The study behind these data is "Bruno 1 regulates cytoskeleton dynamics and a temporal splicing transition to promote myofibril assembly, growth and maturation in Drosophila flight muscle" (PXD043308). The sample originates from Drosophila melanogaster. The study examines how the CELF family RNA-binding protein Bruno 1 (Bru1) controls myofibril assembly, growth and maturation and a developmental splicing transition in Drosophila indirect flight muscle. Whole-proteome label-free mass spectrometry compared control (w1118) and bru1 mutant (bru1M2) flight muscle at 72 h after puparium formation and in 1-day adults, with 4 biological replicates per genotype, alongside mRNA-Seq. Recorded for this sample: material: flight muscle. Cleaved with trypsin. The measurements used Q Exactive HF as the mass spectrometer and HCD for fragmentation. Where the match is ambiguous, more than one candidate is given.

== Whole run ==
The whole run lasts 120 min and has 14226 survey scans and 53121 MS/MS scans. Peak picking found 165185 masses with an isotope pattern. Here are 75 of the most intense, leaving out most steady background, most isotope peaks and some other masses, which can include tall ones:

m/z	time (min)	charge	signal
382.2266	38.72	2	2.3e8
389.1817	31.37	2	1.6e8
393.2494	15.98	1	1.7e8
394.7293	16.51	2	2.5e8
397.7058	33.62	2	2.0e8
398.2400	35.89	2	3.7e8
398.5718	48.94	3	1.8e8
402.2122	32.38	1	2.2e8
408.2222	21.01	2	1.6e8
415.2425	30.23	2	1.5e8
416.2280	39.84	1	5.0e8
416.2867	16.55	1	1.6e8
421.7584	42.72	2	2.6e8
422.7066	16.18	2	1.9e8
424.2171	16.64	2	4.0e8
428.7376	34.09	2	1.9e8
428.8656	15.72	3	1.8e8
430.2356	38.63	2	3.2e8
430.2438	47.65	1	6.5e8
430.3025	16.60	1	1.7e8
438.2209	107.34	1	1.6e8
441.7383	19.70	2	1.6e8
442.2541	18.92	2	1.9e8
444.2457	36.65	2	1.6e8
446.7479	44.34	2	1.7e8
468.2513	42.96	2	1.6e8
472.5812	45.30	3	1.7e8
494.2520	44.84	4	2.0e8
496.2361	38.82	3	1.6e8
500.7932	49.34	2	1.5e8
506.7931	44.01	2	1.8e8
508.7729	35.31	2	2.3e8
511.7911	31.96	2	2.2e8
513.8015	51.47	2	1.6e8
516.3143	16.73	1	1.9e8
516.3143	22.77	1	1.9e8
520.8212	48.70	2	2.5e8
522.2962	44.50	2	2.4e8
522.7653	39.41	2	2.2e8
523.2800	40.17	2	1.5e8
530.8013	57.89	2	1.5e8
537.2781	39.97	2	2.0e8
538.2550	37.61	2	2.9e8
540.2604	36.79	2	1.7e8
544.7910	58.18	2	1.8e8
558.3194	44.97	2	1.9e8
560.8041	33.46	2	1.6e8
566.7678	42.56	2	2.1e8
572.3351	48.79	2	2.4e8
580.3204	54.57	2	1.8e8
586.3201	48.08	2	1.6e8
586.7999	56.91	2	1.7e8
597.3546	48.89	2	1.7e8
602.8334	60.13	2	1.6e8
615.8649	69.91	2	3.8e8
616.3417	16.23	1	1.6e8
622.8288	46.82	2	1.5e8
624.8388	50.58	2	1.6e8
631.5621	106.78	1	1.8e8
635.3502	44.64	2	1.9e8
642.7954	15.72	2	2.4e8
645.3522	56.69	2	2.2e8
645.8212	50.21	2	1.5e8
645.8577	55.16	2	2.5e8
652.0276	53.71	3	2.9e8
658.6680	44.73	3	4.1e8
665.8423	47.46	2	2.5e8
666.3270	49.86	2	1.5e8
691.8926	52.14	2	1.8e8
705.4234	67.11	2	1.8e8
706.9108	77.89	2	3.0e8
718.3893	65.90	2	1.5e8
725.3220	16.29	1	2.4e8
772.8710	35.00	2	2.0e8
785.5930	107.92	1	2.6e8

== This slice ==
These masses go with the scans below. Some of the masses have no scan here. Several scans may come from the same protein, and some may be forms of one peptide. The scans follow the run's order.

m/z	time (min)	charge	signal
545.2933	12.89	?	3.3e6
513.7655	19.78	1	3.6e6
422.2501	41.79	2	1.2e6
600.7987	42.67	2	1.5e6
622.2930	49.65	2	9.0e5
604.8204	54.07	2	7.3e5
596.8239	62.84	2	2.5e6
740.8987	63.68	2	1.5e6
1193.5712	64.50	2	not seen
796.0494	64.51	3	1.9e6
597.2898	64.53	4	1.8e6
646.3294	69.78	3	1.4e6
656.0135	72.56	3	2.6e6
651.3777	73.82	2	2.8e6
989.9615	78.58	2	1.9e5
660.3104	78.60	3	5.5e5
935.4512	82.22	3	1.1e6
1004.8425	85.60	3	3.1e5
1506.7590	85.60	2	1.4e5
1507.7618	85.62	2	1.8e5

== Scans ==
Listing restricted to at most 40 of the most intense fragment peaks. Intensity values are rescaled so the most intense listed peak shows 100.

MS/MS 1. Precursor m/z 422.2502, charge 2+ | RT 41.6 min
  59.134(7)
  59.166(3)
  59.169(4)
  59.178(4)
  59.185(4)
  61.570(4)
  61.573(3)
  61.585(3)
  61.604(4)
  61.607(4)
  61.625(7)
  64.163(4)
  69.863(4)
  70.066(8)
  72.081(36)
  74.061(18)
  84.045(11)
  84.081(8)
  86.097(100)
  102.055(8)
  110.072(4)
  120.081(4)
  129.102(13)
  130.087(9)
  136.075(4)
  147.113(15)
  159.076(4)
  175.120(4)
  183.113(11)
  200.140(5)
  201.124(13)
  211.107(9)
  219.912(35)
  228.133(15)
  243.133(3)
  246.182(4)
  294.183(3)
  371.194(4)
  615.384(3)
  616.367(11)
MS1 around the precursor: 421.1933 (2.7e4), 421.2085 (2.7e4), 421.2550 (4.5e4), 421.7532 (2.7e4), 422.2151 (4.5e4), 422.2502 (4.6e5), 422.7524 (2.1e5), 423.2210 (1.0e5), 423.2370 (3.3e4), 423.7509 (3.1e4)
Potential peptides:
* LNLEQVK [70%]
* NLNLELK [5%]
Source protein: LSM12 homolog A (Lsm12a, Q9VYR0), if the peptide is right
Assigned peaks (best match): 72.081 -> immonium V; 84.045 -> immonium E-H2O; 84.081 -> immonium K-NH3; 86.097 -> immonium L/I; 102.055 -> immonium E; 129.102 -> y1-H2O; 130.087 -> y1-NH3; 147.113 -> y1; 200.140 -> a2; 211.107 -> b2-NH3; 228.133 -> b2; 243.133 -> internal-LE; 246.182 -> y2; 371.194 -> internal-LEQ; 616.367 -> y5

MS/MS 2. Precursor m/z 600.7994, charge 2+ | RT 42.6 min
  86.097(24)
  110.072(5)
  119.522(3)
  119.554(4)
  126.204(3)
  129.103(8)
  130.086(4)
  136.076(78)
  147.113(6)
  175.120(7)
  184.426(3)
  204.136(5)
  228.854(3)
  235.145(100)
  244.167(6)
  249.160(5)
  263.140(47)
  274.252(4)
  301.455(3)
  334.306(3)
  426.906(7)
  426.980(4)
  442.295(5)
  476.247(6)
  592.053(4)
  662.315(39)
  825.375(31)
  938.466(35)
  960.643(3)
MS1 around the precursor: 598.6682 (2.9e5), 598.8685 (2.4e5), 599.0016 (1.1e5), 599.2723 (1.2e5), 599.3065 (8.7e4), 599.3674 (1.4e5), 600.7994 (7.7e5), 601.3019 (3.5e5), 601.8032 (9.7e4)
Potential peptides:
* YVLYGENGTGK [99%]
Source protein: Small ribosomal subunit protein mS29 (mRpS29, Q9W253)
Assigned peaks: 86.097 -> immonium L/I; 129.103 -> y1-H2O; 130.086 -> y1-NH3; 136.076 -> immonium Y; 147.113 -> y1; 204.136 -> y2; 235.145 -> a2; 263.140 -> b2; 476.247 -> y5; 662.315 -> y7; 825.375 -> y8; 938.466 -> y9

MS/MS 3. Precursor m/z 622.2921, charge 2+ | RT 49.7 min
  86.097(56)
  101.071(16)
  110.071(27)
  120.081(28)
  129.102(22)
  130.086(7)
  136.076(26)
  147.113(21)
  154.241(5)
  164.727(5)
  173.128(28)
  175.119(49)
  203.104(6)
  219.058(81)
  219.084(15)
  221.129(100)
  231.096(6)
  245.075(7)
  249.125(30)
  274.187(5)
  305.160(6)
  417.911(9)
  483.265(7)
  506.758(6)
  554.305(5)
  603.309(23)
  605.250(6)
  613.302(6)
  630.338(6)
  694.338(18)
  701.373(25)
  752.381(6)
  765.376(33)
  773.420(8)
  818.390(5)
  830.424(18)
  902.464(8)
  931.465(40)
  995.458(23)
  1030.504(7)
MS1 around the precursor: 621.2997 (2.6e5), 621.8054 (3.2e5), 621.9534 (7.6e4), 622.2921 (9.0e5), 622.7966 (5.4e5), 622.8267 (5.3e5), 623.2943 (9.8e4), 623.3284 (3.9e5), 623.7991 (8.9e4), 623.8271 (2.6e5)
Potential peptides:
* TFTEAC[Carbamidomethyl]LM[Oxidation]VR [65%]
Source protein: Small ribosomal subunit protein mS29 (mRpS29, Q9W253), if the peptide is right
Assigned peaks: 86.097 -> immonium L/I; 120.081 -> immonium F; 175.119 -> y1; 203.104 -> internal-TE-CO; 221.129 -> a2; 231.096 -> internal-TE; 249.125 -> b2; 274.187 -> y2; 630.338 -> y5-CH4SO; 694.338 -> y5; 701.373 -> y6-CH4SO; 765.376 -> y6; 830.424 -> y7-CH4SO; 931.465 -> y8-CH4SO; 995.458 -> y8

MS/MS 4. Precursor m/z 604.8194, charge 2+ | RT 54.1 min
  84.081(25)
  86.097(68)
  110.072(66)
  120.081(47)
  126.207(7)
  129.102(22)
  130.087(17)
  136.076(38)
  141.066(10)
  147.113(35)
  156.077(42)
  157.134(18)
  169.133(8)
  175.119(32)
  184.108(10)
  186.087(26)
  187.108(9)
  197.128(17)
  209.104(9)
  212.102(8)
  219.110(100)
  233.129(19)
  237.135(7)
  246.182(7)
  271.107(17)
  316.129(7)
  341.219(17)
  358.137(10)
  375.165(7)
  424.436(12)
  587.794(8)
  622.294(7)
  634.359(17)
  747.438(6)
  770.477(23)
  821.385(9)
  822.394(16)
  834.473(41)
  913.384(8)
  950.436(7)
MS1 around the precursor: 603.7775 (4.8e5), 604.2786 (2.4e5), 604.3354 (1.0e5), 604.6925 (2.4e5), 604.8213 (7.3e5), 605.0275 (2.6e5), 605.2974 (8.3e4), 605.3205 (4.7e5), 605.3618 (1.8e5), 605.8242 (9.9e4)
Potential peptides:
* NPYSLM[Oxidation]QLVK [99%]
Source protein: Small ribosomal subunit protein mS29 (mRpS29, Q9W253)
Assigned peaks: 84.081 -> immonium K-NH3; 86.097 -> immonium L/I; 129.102 -> y1-H2O; 130.087 -> y1-NH3; 136.076 -> immonium Y; 147.113 -> y1; 184.108 -> a2; 212.102 -> b2; 246.182 -> y2; 341.219 -> internal-QLV; 358.137 -> b3-NH3; 375.165 -> b3; 634.359 -> y5; 747.438 -> y6; 770.477 -> y7-CH4SO; 834.473 -> y7

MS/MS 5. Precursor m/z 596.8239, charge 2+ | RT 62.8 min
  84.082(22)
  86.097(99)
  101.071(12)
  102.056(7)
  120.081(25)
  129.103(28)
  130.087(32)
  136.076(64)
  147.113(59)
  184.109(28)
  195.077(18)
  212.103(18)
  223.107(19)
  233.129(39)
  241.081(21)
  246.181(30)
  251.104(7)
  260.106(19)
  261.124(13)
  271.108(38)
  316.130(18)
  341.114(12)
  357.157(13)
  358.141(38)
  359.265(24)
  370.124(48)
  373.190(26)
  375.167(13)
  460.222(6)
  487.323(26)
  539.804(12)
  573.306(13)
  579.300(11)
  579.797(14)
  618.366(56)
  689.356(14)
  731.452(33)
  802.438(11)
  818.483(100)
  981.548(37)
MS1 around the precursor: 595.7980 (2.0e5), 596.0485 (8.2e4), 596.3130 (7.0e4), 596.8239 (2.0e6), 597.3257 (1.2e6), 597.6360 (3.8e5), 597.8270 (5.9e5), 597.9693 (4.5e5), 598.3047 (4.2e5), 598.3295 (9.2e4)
Against scan 4, this peptide measures about 15.99 Da lighter. Recurring here: that scan's b2, b3, y1 and y2. Moved by the same mass: scan 4's y5 to 618.366, y6 to 731.452, y7 to 818.483.
Potential peptides:
* NPYSLMQLVK [99%]
Source protein: Small ribosomal subunit protein mS29 (mRpS29, Q9W253)
Assigned peaks: 84.082 -> immonium K-NH3; 86.097 -> immonium L/I; 101.071 -> immonium Q; 129.103 -> y1-H2O; 130.087 -> y1-NH3; 136.076 -> immonium Y; 147.113 -> y1; 184.109 -> a2; 195.077 -> b2-NH3; 212.103 -> b2; 223.107 -> internal-YS-CO; 233.129 -> internal-PY-CO; 246.181 -> y2; 251.104 -> internal-YS; 260.106 -> internal-MQ; 261.124 -> internal-PY; 357.157 -> b3-H2O; 358.141 -> b3-NH3; 359.265 -> y3; 373.190 -> internal-LMQ; 375.167 -> b3; 460.222 -> internal-SLMQ; 487.323 -> y4; 539.804 -> y9²⁺; 618.366 -> y5; 731.452 -> y6; 818.483 -> y7; 981.548 -> y8

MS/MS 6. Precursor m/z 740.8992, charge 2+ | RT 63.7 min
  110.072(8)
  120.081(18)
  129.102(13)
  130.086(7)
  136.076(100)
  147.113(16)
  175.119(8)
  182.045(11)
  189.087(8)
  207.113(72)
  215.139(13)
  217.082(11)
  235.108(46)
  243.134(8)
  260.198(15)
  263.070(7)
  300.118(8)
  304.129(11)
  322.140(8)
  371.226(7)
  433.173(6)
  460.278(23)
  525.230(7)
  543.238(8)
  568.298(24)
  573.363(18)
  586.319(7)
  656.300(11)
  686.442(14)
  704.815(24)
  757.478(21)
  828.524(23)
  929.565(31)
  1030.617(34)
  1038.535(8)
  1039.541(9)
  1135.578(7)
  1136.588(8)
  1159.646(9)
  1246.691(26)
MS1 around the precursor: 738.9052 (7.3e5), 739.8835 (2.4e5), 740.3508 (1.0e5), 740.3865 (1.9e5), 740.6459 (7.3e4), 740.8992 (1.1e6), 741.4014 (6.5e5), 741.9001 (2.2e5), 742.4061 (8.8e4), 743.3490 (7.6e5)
Potential peptides:
* YASETTAALIAELK [99%]
Source protein: Small ribosomal subunit protein mS29 (mRpS29, Q9W253)
Assigned peaks: 129.102 -> y1-H2O; 130.086 -> y1-NH3; 136.076 -> immonium Y; 147.113 -> y1; 189.087 -> internal-SE-CO; 207.113 -> a2; 215.139 -> internal-EL-CO; 217.082 -> internal-SE; 235.108 -> b2; 243.134 -> internal-EL; 260.198 -> y2; 304.129 -> b3-H2O; 322.140 -> b3; 371.226 -> y3-H2O; 433.173 -> b4-H2O; 460.278 -> y4; 573.363 -> y5; 686.442 -> y6; 757.478 -> y7; 828.524 -> y8; 929.565 -> y9; 1030.617 -> y10; 1159.646 -> y11; 1246.691 -> y12

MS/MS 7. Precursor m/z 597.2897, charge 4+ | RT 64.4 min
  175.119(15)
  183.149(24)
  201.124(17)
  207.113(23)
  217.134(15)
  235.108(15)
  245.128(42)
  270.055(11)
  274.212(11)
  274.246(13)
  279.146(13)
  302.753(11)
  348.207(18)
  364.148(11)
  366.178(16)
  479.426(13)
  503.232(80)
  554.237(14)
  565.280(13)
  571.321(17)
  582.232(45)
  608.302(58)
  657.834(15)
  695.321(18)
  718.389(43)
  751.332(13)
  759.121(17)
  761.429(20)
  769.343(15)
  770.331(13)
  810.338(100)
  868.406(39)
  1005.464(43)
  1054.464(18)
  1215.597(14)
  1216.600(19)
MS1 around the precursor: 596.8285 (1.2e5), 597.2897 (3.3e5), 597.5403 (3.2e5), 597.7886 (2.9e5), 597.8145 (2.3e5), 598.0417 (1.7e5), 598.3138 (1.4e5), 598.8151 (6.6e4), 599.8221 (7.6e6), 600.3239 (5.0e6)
Potential peptides:
* EGFEHLDPFVPIHVENYTDK [90%]
Source protein: Small ribosomal subunit protein mS29 (mRpS29, Q9W253)
Assigned peaks: 217.134 -> internal-PF-CO; 245.128 -> internal-PF; 366.178 -> internal-HLD; 503.232 -> y8²⁺; 582.232 -> b5-H2O; 608.302 -> y10²⁺; 657.834 -> y11²⁺; 695.321 -> b6-H2O; 751.332 -> y6-H2O; 769.343 -> y6; 810.338 -> b7-H2O; 868.406 -> y7; 1005.464 -> y8; 1054.464 -> b9-H2O; 1215.597 -> y10; 1216.600 -> y10+i

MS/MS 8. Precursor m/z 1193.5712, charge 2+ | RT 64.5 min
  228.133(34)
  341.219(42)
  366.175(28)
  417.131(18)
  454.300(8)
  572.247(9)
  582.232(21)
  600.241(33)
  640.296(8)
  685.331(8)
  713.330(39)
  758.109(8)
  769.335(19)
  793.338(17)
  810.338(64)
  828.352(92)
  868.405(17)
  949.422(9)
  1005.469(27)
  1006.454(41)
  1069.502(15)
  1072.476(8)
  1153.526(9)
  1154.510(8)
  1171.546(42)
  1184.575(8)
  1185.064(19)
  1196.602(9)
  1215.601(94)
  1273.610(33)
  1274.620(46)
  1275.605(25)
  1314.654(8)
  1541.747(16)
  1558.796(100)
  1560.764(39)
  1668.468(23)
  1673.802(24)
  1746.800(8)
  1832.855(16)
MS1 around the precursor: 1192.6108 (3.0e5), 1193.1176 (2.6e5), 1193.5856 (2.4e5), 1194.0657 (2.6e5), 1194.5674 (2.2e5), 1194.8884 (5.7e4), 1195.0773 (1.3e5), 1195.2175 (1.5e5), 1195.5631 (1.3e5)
The same neutral mass as scan 7, at another charge and at about the same time. Recurring here: scan 7's y6, y7, y8 and y10.
Potential peptides:
* EGFEHLDPFVPIHVENYTDK [90%]
Source protein: Small ribosomal subunit protein mS29 (mRpS29, Q9W253)
Assigned peaks: 366.175 -> internal-HLD; 572.247 -> a5; 582.232 -> b5-H2O; 600.241 -> b5; 640.296 -> y5; 685.331 -> a6; 713.330 -> b6; 769.335 -> y6; 810.338 -> b7-H2O; 828.352 -> b7; 868.405 -> y7; 1005.469 -> y8; 1072.476 -> b9; 1153.526 -> b10-H2O; 1171.546 -> b10; 1184.575 -> precursor-H2O²⁺; 1185.064 -> precursor-NH3²⁺; 1215.601 -> y10; 1314.654 -> y11; 1541.747 -> y13-NH3; 1558.796 -> y13; 1673.802 -> y14

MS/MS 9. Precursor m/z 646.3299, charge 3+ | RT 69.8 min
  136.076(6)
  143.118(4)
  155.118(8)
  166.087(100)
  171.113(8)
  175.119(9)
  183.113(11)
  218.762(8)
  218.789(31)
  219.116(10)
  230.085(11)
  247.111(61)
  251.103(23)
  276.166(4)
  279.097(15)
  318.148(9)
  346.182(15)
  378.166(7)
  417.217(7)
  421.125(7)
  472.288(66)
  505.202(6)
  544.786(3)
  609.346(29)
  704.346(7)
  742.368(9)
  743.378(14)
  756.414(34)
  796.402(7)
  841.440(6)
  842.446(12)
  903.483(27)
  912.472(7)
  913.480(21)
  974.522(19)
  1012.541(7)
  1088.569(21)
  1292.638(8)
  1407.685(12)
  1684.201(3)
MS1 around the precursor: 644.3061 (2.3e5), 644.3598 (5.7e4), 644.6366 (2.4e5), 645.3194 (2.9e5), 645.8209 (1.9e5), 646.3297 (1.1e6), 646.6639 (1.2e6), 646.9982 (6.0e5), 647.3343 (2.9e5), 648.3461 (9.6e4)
Potential peptides:
* VM[Oxidation]VAIDGFNAFFHPVTR [99%]
Source protein: Small ribosomal subunit protein mS29 (mRpS29, Q9W253)
Assigned peaks: 143.118 -> internal-VA-CO; 171.113 -> internal-VA; 175.119 -> y1; 183.113 -> b2-CH4SO; 219.116 -> a2; 247.111 -> b2; 276.166 -> y2; 318.148 -> internal-M[Oxidation]VA; 346.182 -> b3; 417.217 -> b4; 472.288 -> y4; 544.786 -> y9²⁺; 609.346 -> y5; 704.346 -> y12²⁺; 756.414 -> y6; 796.402 -> y14²⁺; 903.483 -> y7; 974.522 -> y8; 1088.569 -> y9; 1292.638 -> y11; 1407.685 -> y12

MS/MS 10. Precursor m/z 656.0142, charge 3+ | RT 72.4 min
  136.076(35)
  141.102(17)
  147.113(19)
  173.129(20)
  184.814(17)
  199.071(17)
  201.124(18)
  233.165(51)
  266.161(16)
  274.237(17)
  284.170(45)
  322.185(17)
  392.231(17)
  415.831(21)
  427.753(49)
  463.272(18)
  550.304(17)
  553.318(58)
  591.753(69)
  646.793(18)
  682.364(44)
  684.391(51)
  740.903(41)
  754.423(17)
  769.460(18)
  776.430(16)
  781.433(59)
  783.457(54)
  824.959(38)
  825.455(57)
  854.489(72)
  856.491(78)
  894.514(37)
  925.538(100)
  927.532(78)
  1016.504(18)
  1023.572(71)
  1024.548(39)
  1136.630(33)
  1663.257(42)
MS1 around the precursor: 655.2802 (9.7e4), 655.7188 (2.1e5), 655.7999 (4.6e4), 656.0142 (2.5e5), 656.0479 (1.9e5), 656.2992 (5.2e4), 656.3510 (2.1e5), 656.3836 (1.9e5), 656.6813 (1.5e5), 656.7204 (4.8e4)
Potential peptides:
* ESTPAGSSLIELVEHGIAR [99%]
Source protein: Small ribosomal subunit protein mS29 (mRpS29, Q9W253)
Assigned peaks: 199.071 -> b2-H2O; 550.304 -> y16³⁺; 553.318 -> y5; 682.364 -> y6; 740.903 -> y14²⁺; 776.430 -> y15²⁺; 781.433 -> y7; 824.959 -> y16²⁺; 825.455 -> y16²⁺+i; 894.514 -> y8; 1023.572 -> y9; 1136.630 -> y10
Likely co-fragmented peptide: KVDVEIVAALASLGTTIHK, charge 3, m/z 655.72; its peaks: 147.113 -> y1; 284.170 -> y2; 684.391 -> b6; 769.460 -> y7; 783.457 -> b7; 856.491 -> y8; 925.538 -> b9; 927.532 -> y9

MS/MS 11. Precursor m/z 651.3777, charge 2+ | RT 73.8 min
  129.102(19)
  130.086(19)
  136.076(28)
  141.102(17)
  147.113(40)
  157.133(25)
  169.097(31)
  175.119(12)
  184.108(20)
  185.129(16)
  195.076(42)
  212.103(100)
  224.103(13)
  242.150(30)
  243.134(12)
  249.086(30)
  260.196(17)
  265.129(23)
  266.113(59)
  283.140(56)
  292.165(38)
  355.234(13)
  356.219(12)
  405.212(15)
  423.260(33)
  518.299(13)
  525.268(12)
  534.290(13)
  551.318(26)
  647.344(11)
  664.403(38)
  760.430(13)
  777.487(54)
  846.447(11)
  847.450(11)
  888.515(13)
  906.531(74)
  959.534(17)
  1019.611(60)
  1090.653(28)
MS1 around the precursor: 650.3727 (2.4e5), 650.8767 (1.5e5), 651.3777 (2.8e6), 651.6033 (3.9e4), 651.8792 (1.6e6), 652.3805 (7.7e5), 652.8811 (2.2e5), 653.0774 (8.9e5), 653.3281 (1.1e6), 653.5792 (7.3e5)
Potential peptides:
* NPALELLQYIK [99%]
Source protein: Small ribosomal subunit protein mS29 (mRpS29, Q9W253)
Assigned peaks: 129.102 -> y1-H2O; 130.086 -> y1-NH3; 136.076 -> immonium Y; 141.102 -> internal-PA-CO; 147.113 -> y1; 157.133 -> internal-AL-CO; 169.097 -> internal-PA; 184.108 -> a2; 185.129 -> internal-AL; 195.076 -> b2-NH3; 212.103 -> b2; 242.150 -> internal-LQ; 243.134 -> internal-LE; 260.196 -> y2; 265.129 -> b3-H2O; 266.113 -> b3-NH3; 283.140 -> b3; 355.234 -> internal-LLQ; 356.219 -> internal-LEL; 405.212 -> internal-LQY; 423.260 -> y3; 518.299 -> internal-LLQY; 525.268 -> b5; 534.290 -> y4-NH3; 551.318 -> y4; 664.403 -> y5; 777.487 -> y6; 888.515 -> y7-H2O; 906.531 -> y7; 1019.611 -> y8; 1090.653 -> y9

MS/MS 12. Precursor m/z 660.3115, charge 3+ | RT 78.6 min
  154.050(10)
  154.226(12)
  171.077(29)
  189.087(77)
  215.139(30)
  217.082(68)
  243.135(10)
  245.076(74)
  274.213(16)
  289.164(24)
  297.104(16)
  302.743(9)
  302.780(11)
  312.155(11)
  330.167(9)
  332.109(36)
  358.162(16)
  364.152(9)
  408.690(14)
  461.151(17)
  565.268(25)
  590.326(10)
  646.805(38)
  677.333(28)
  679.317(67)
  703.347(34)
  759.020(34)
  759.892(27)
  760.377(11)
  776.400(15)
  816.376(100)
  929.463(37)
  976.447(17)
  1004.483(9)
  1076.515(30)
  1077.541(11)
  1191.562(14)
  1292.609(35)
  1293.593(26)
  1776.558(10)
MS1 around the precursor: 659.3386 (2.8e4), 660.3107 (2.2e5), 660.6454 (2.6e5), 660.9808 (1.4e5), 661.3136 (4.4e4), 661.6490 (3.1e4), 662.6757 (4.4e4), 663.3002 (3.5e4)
Potential peptides:
* SEDEILTDFLHNFEGGR [99%]
Source protein: GH08978p (Dmel\CG10126, Q86PF4)
Assigned peaks: 189.087 -> a2; 215.139 -> internal-LT; 217.082 -> b2; 243.135 -> internal-EI; 245.076 -> internal-ED; 289.164 -> y3; 312.155 -> internal-LTD-H2O; 330.167 -> internal-LTD; 332.109 -> b3; 358.162 -> internal-DEI; 364.152 -> internal-TDF; 408.690 -> y7²⁺; 461.151 -> b4; 565.268 -> y5; 646.805 -> y11²⁺; 679.317 -> y6; 703.347 -> y12²⁺; 759.892 -> y13²⁺; 816.376 -> y7; 929.463 -> y8; 1076.515 -> y9; 1191.562 -> y10; 1292.609 -> y11

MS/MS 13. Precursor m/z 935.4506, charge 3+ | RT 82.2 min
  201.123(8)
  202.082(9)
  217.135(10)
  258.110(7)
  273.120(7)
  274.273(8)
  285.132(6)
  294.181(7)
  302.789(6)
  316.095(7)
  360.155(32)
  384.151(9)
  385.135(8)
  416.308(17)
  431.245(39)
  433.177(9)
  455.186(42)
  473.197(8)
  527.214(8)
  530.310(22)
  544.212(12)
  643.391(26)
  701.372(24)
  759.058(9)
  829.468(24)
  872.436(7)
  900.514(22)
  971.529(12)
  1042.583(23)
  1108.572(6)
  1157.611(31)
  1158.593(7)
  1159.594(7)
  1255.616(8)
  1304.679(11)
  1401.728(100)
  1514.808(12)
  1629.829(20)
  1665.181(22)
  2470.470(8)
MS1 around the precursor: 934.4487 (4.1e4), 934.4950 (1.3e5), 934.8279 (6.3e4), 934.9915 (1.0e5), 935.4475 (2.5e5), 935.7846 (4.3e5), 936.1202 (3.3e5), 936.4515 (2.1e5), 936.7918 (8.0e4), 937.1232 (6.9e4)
Potential peptides:
* EASNAAGQEGM[Oxidation]IDLPFDAAAWLVHFK [99%]
Source protein: Small ribosomal subunit protein mS29 (mRpS29, Q9W253)
Assigned peaks: 202.082 -> internal-SN; 258.110 -> internal-QE; 273.120 -> internal-ASN; 285.132 -> internal-HF; 294.181 -> y2; 360.155 -> internal-PFD; 384.151 -> b4-H2O; 385.135 -> b4-NH3; 431.245 -> y3; 433.177 -> internal-GM[Oxidation]ID; 455.186 -> b5-H2O; 473.197 -> b5; 527.214 -> b6-NH3; 530.310 -> y4; 643.391 -> y5; 701.372 -> y12²⁺; 829.468 -> y6; 900.514 -> y7; 971.529 -> y8; 1042.583 -> y9; 1157.611 -> y10; 1304.679 -> y11; 1401.728 -> y12; 1514.808 -> y13; 1629.829 -> y14

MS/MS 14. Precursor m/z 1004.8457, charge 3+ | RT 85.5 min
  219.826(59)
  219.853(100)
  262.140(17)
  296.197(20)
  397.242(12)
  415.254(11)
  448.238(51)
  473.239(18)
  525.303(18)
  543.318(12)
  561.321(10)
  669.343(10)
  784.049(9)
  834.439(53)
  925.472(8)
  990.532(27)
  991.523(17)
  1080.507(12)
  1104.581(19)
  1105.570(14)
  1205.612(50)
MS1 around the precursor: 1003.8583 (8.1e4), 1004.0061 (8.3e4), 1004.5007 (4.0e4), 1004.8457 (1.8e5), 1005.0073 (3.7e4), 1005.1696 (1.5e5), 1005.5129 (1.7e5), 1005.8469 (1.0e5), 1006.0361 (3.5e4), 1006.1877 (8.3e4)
Potential peptides:
* VTLTQPFLDITNYDWTNGVC[Carbamidomethyl]ILSVDK [90%]
Source protein: Small ribosomal subunit protein mS29 (mRpS29, Q9W253)
Assigned peaks: 262.140 -> y2; 296.197 -> b3-H2O; 397.242 -> b4-H2O; 415.254 -> b4; 448.238 -> y4; 473.239 -> internal-PFLD; 525.303 -> b5-H2O; 543.318 -> b5; 561.321 -> y5; 834.439 -> y7; 990.532 -> y9; 1104.581 -> y10; 1205.612 -> y11

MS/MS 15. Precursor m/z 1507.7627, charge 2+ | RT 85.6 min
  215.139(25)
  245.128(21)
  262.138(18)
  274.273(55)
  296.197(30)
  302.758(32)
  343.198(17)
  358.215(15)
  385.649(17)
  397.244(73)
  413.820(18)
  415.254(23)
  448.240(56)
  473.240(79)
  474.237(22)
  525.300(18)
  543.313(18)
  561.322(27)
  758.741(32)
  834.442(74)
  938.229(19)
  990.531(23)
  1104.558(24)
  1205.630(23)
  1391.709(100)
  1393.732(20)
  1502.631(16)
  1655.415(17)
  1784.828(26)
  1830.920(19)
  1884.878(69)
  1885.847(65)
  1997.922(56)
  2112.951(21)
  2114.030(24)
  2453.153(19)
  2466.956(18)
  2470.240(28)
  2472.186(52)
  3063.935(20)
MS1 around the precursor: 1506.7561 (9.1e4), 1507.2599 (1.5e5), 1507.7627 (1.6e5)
Potential peptides:
* VTLTQPFLDITNYDWTNGVC[Carbamidomethyl]ILSVDK picked at isotope +2 [85%]
Source protein: Small ribosomal subunit protein mS29 (mRpS29, Q9W253)
Assigned peaks: 215.139 -> internal-TL; 245.128 -> internal-PF; 262.138 -> y2; 296.197 -> b3-H2O; 343.198 -> y3-H2O; 358.215 -> internal-PFL; 397.244 -> b4-H2O; 415.254 -> b4; 448.240 -> y4; 473.240 -> internal-PFLD; 474.237 -> internal-TQPF; 525.300 -> b5-H2O; 543.313 -> b5; 561.322 -> y5; 834.442 -> y7; 990.531 -> y9; 1104.558 -> y10; 1205.630 -> y11; 1391.709 -> y12; 1884.878 -> y16; 2112.951 -> y18; 2453.153 -> y21-NH3; 2470.240 -> y21

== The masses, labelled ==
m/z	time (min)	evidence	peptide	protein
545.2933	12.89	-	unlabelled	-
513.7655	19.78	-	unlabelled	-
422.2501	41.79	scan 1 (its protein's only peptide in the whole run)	LNLEQVK (uncertain)	Lsm12a, if the peptide is right (rests on one peptide)
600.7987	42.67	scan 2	YVLYGENGTGK	mRpS29
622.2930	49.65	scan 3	TFTEAC[Carbamidomethyl]LM[Oxidation]VR (uncertain)	mRpS29, if the peptide is right
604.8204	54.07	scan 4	NPYSLM[Oxidation]QLVK	mRpS29
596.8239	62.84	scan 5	NPYSLMQLVK	mRpS29
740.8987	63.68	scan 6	YASETTAALIAELK	mRpS29
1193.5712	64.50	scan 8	EGFEHLDPFVPIHVENYTDK	mRpS29
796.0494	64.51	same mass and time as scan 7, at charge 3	EGFEHLDPFVPIHVENYTDK	mRpS29
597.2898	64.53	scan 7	EGFEHLDPFVPIHVENYTDK	mRpS29
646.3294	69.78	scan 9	VM[Oxidation]VAIDGFNAFFHPVTR	mRpS29
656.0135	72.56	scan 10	ESTPAGSSLIELVEHGIAR	mRpS29
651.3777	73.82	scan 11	NPALELLQYIK	mRpS29
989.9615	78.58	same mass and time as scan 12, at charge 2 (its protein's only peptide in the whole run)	SEDEILTDFLHNFEGGR	GH08978p (Q86PF4) (rests on one peptide)
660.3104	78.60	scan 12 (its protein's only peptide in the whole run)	SEDEILTDFLHNFEGGR	GH08978p (Q86PF4) (rests on one peptide)
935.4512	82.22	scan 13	EASNAAGQEGM[Oxidation]IDLPFDAAAWLVHFK	mRpS29
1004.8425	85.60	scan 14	VTLTQPFLDITNYDWTNGVC[Carbamidomethyl]ILSVDK	mRpS29
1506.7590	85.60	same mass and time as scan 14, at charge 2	VTLTQPFLDITNYDWTNGVC[Carbamidomethyl]ILSVDK	mRpS29
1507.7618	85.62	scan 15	VTLTQPFLDITNYDWTNGVC[Carbamidomethyl]ILSVDK picked at isotope +2	mRpS29

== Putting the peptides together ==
- Scans 2, 4, 5, 6, 7, 8, 9, 10, 11, 13, 14 and 15: 9 peptides of Small ribosomal subunit protein mS29 (mRpS29, Q9W253). These scans cover residues 97-107, 118-128, 161-186, 210-228, 231-244, 254-270, 284-309, 329-348 and 381-390 of its 392 residues. Scan 3 may belong here too.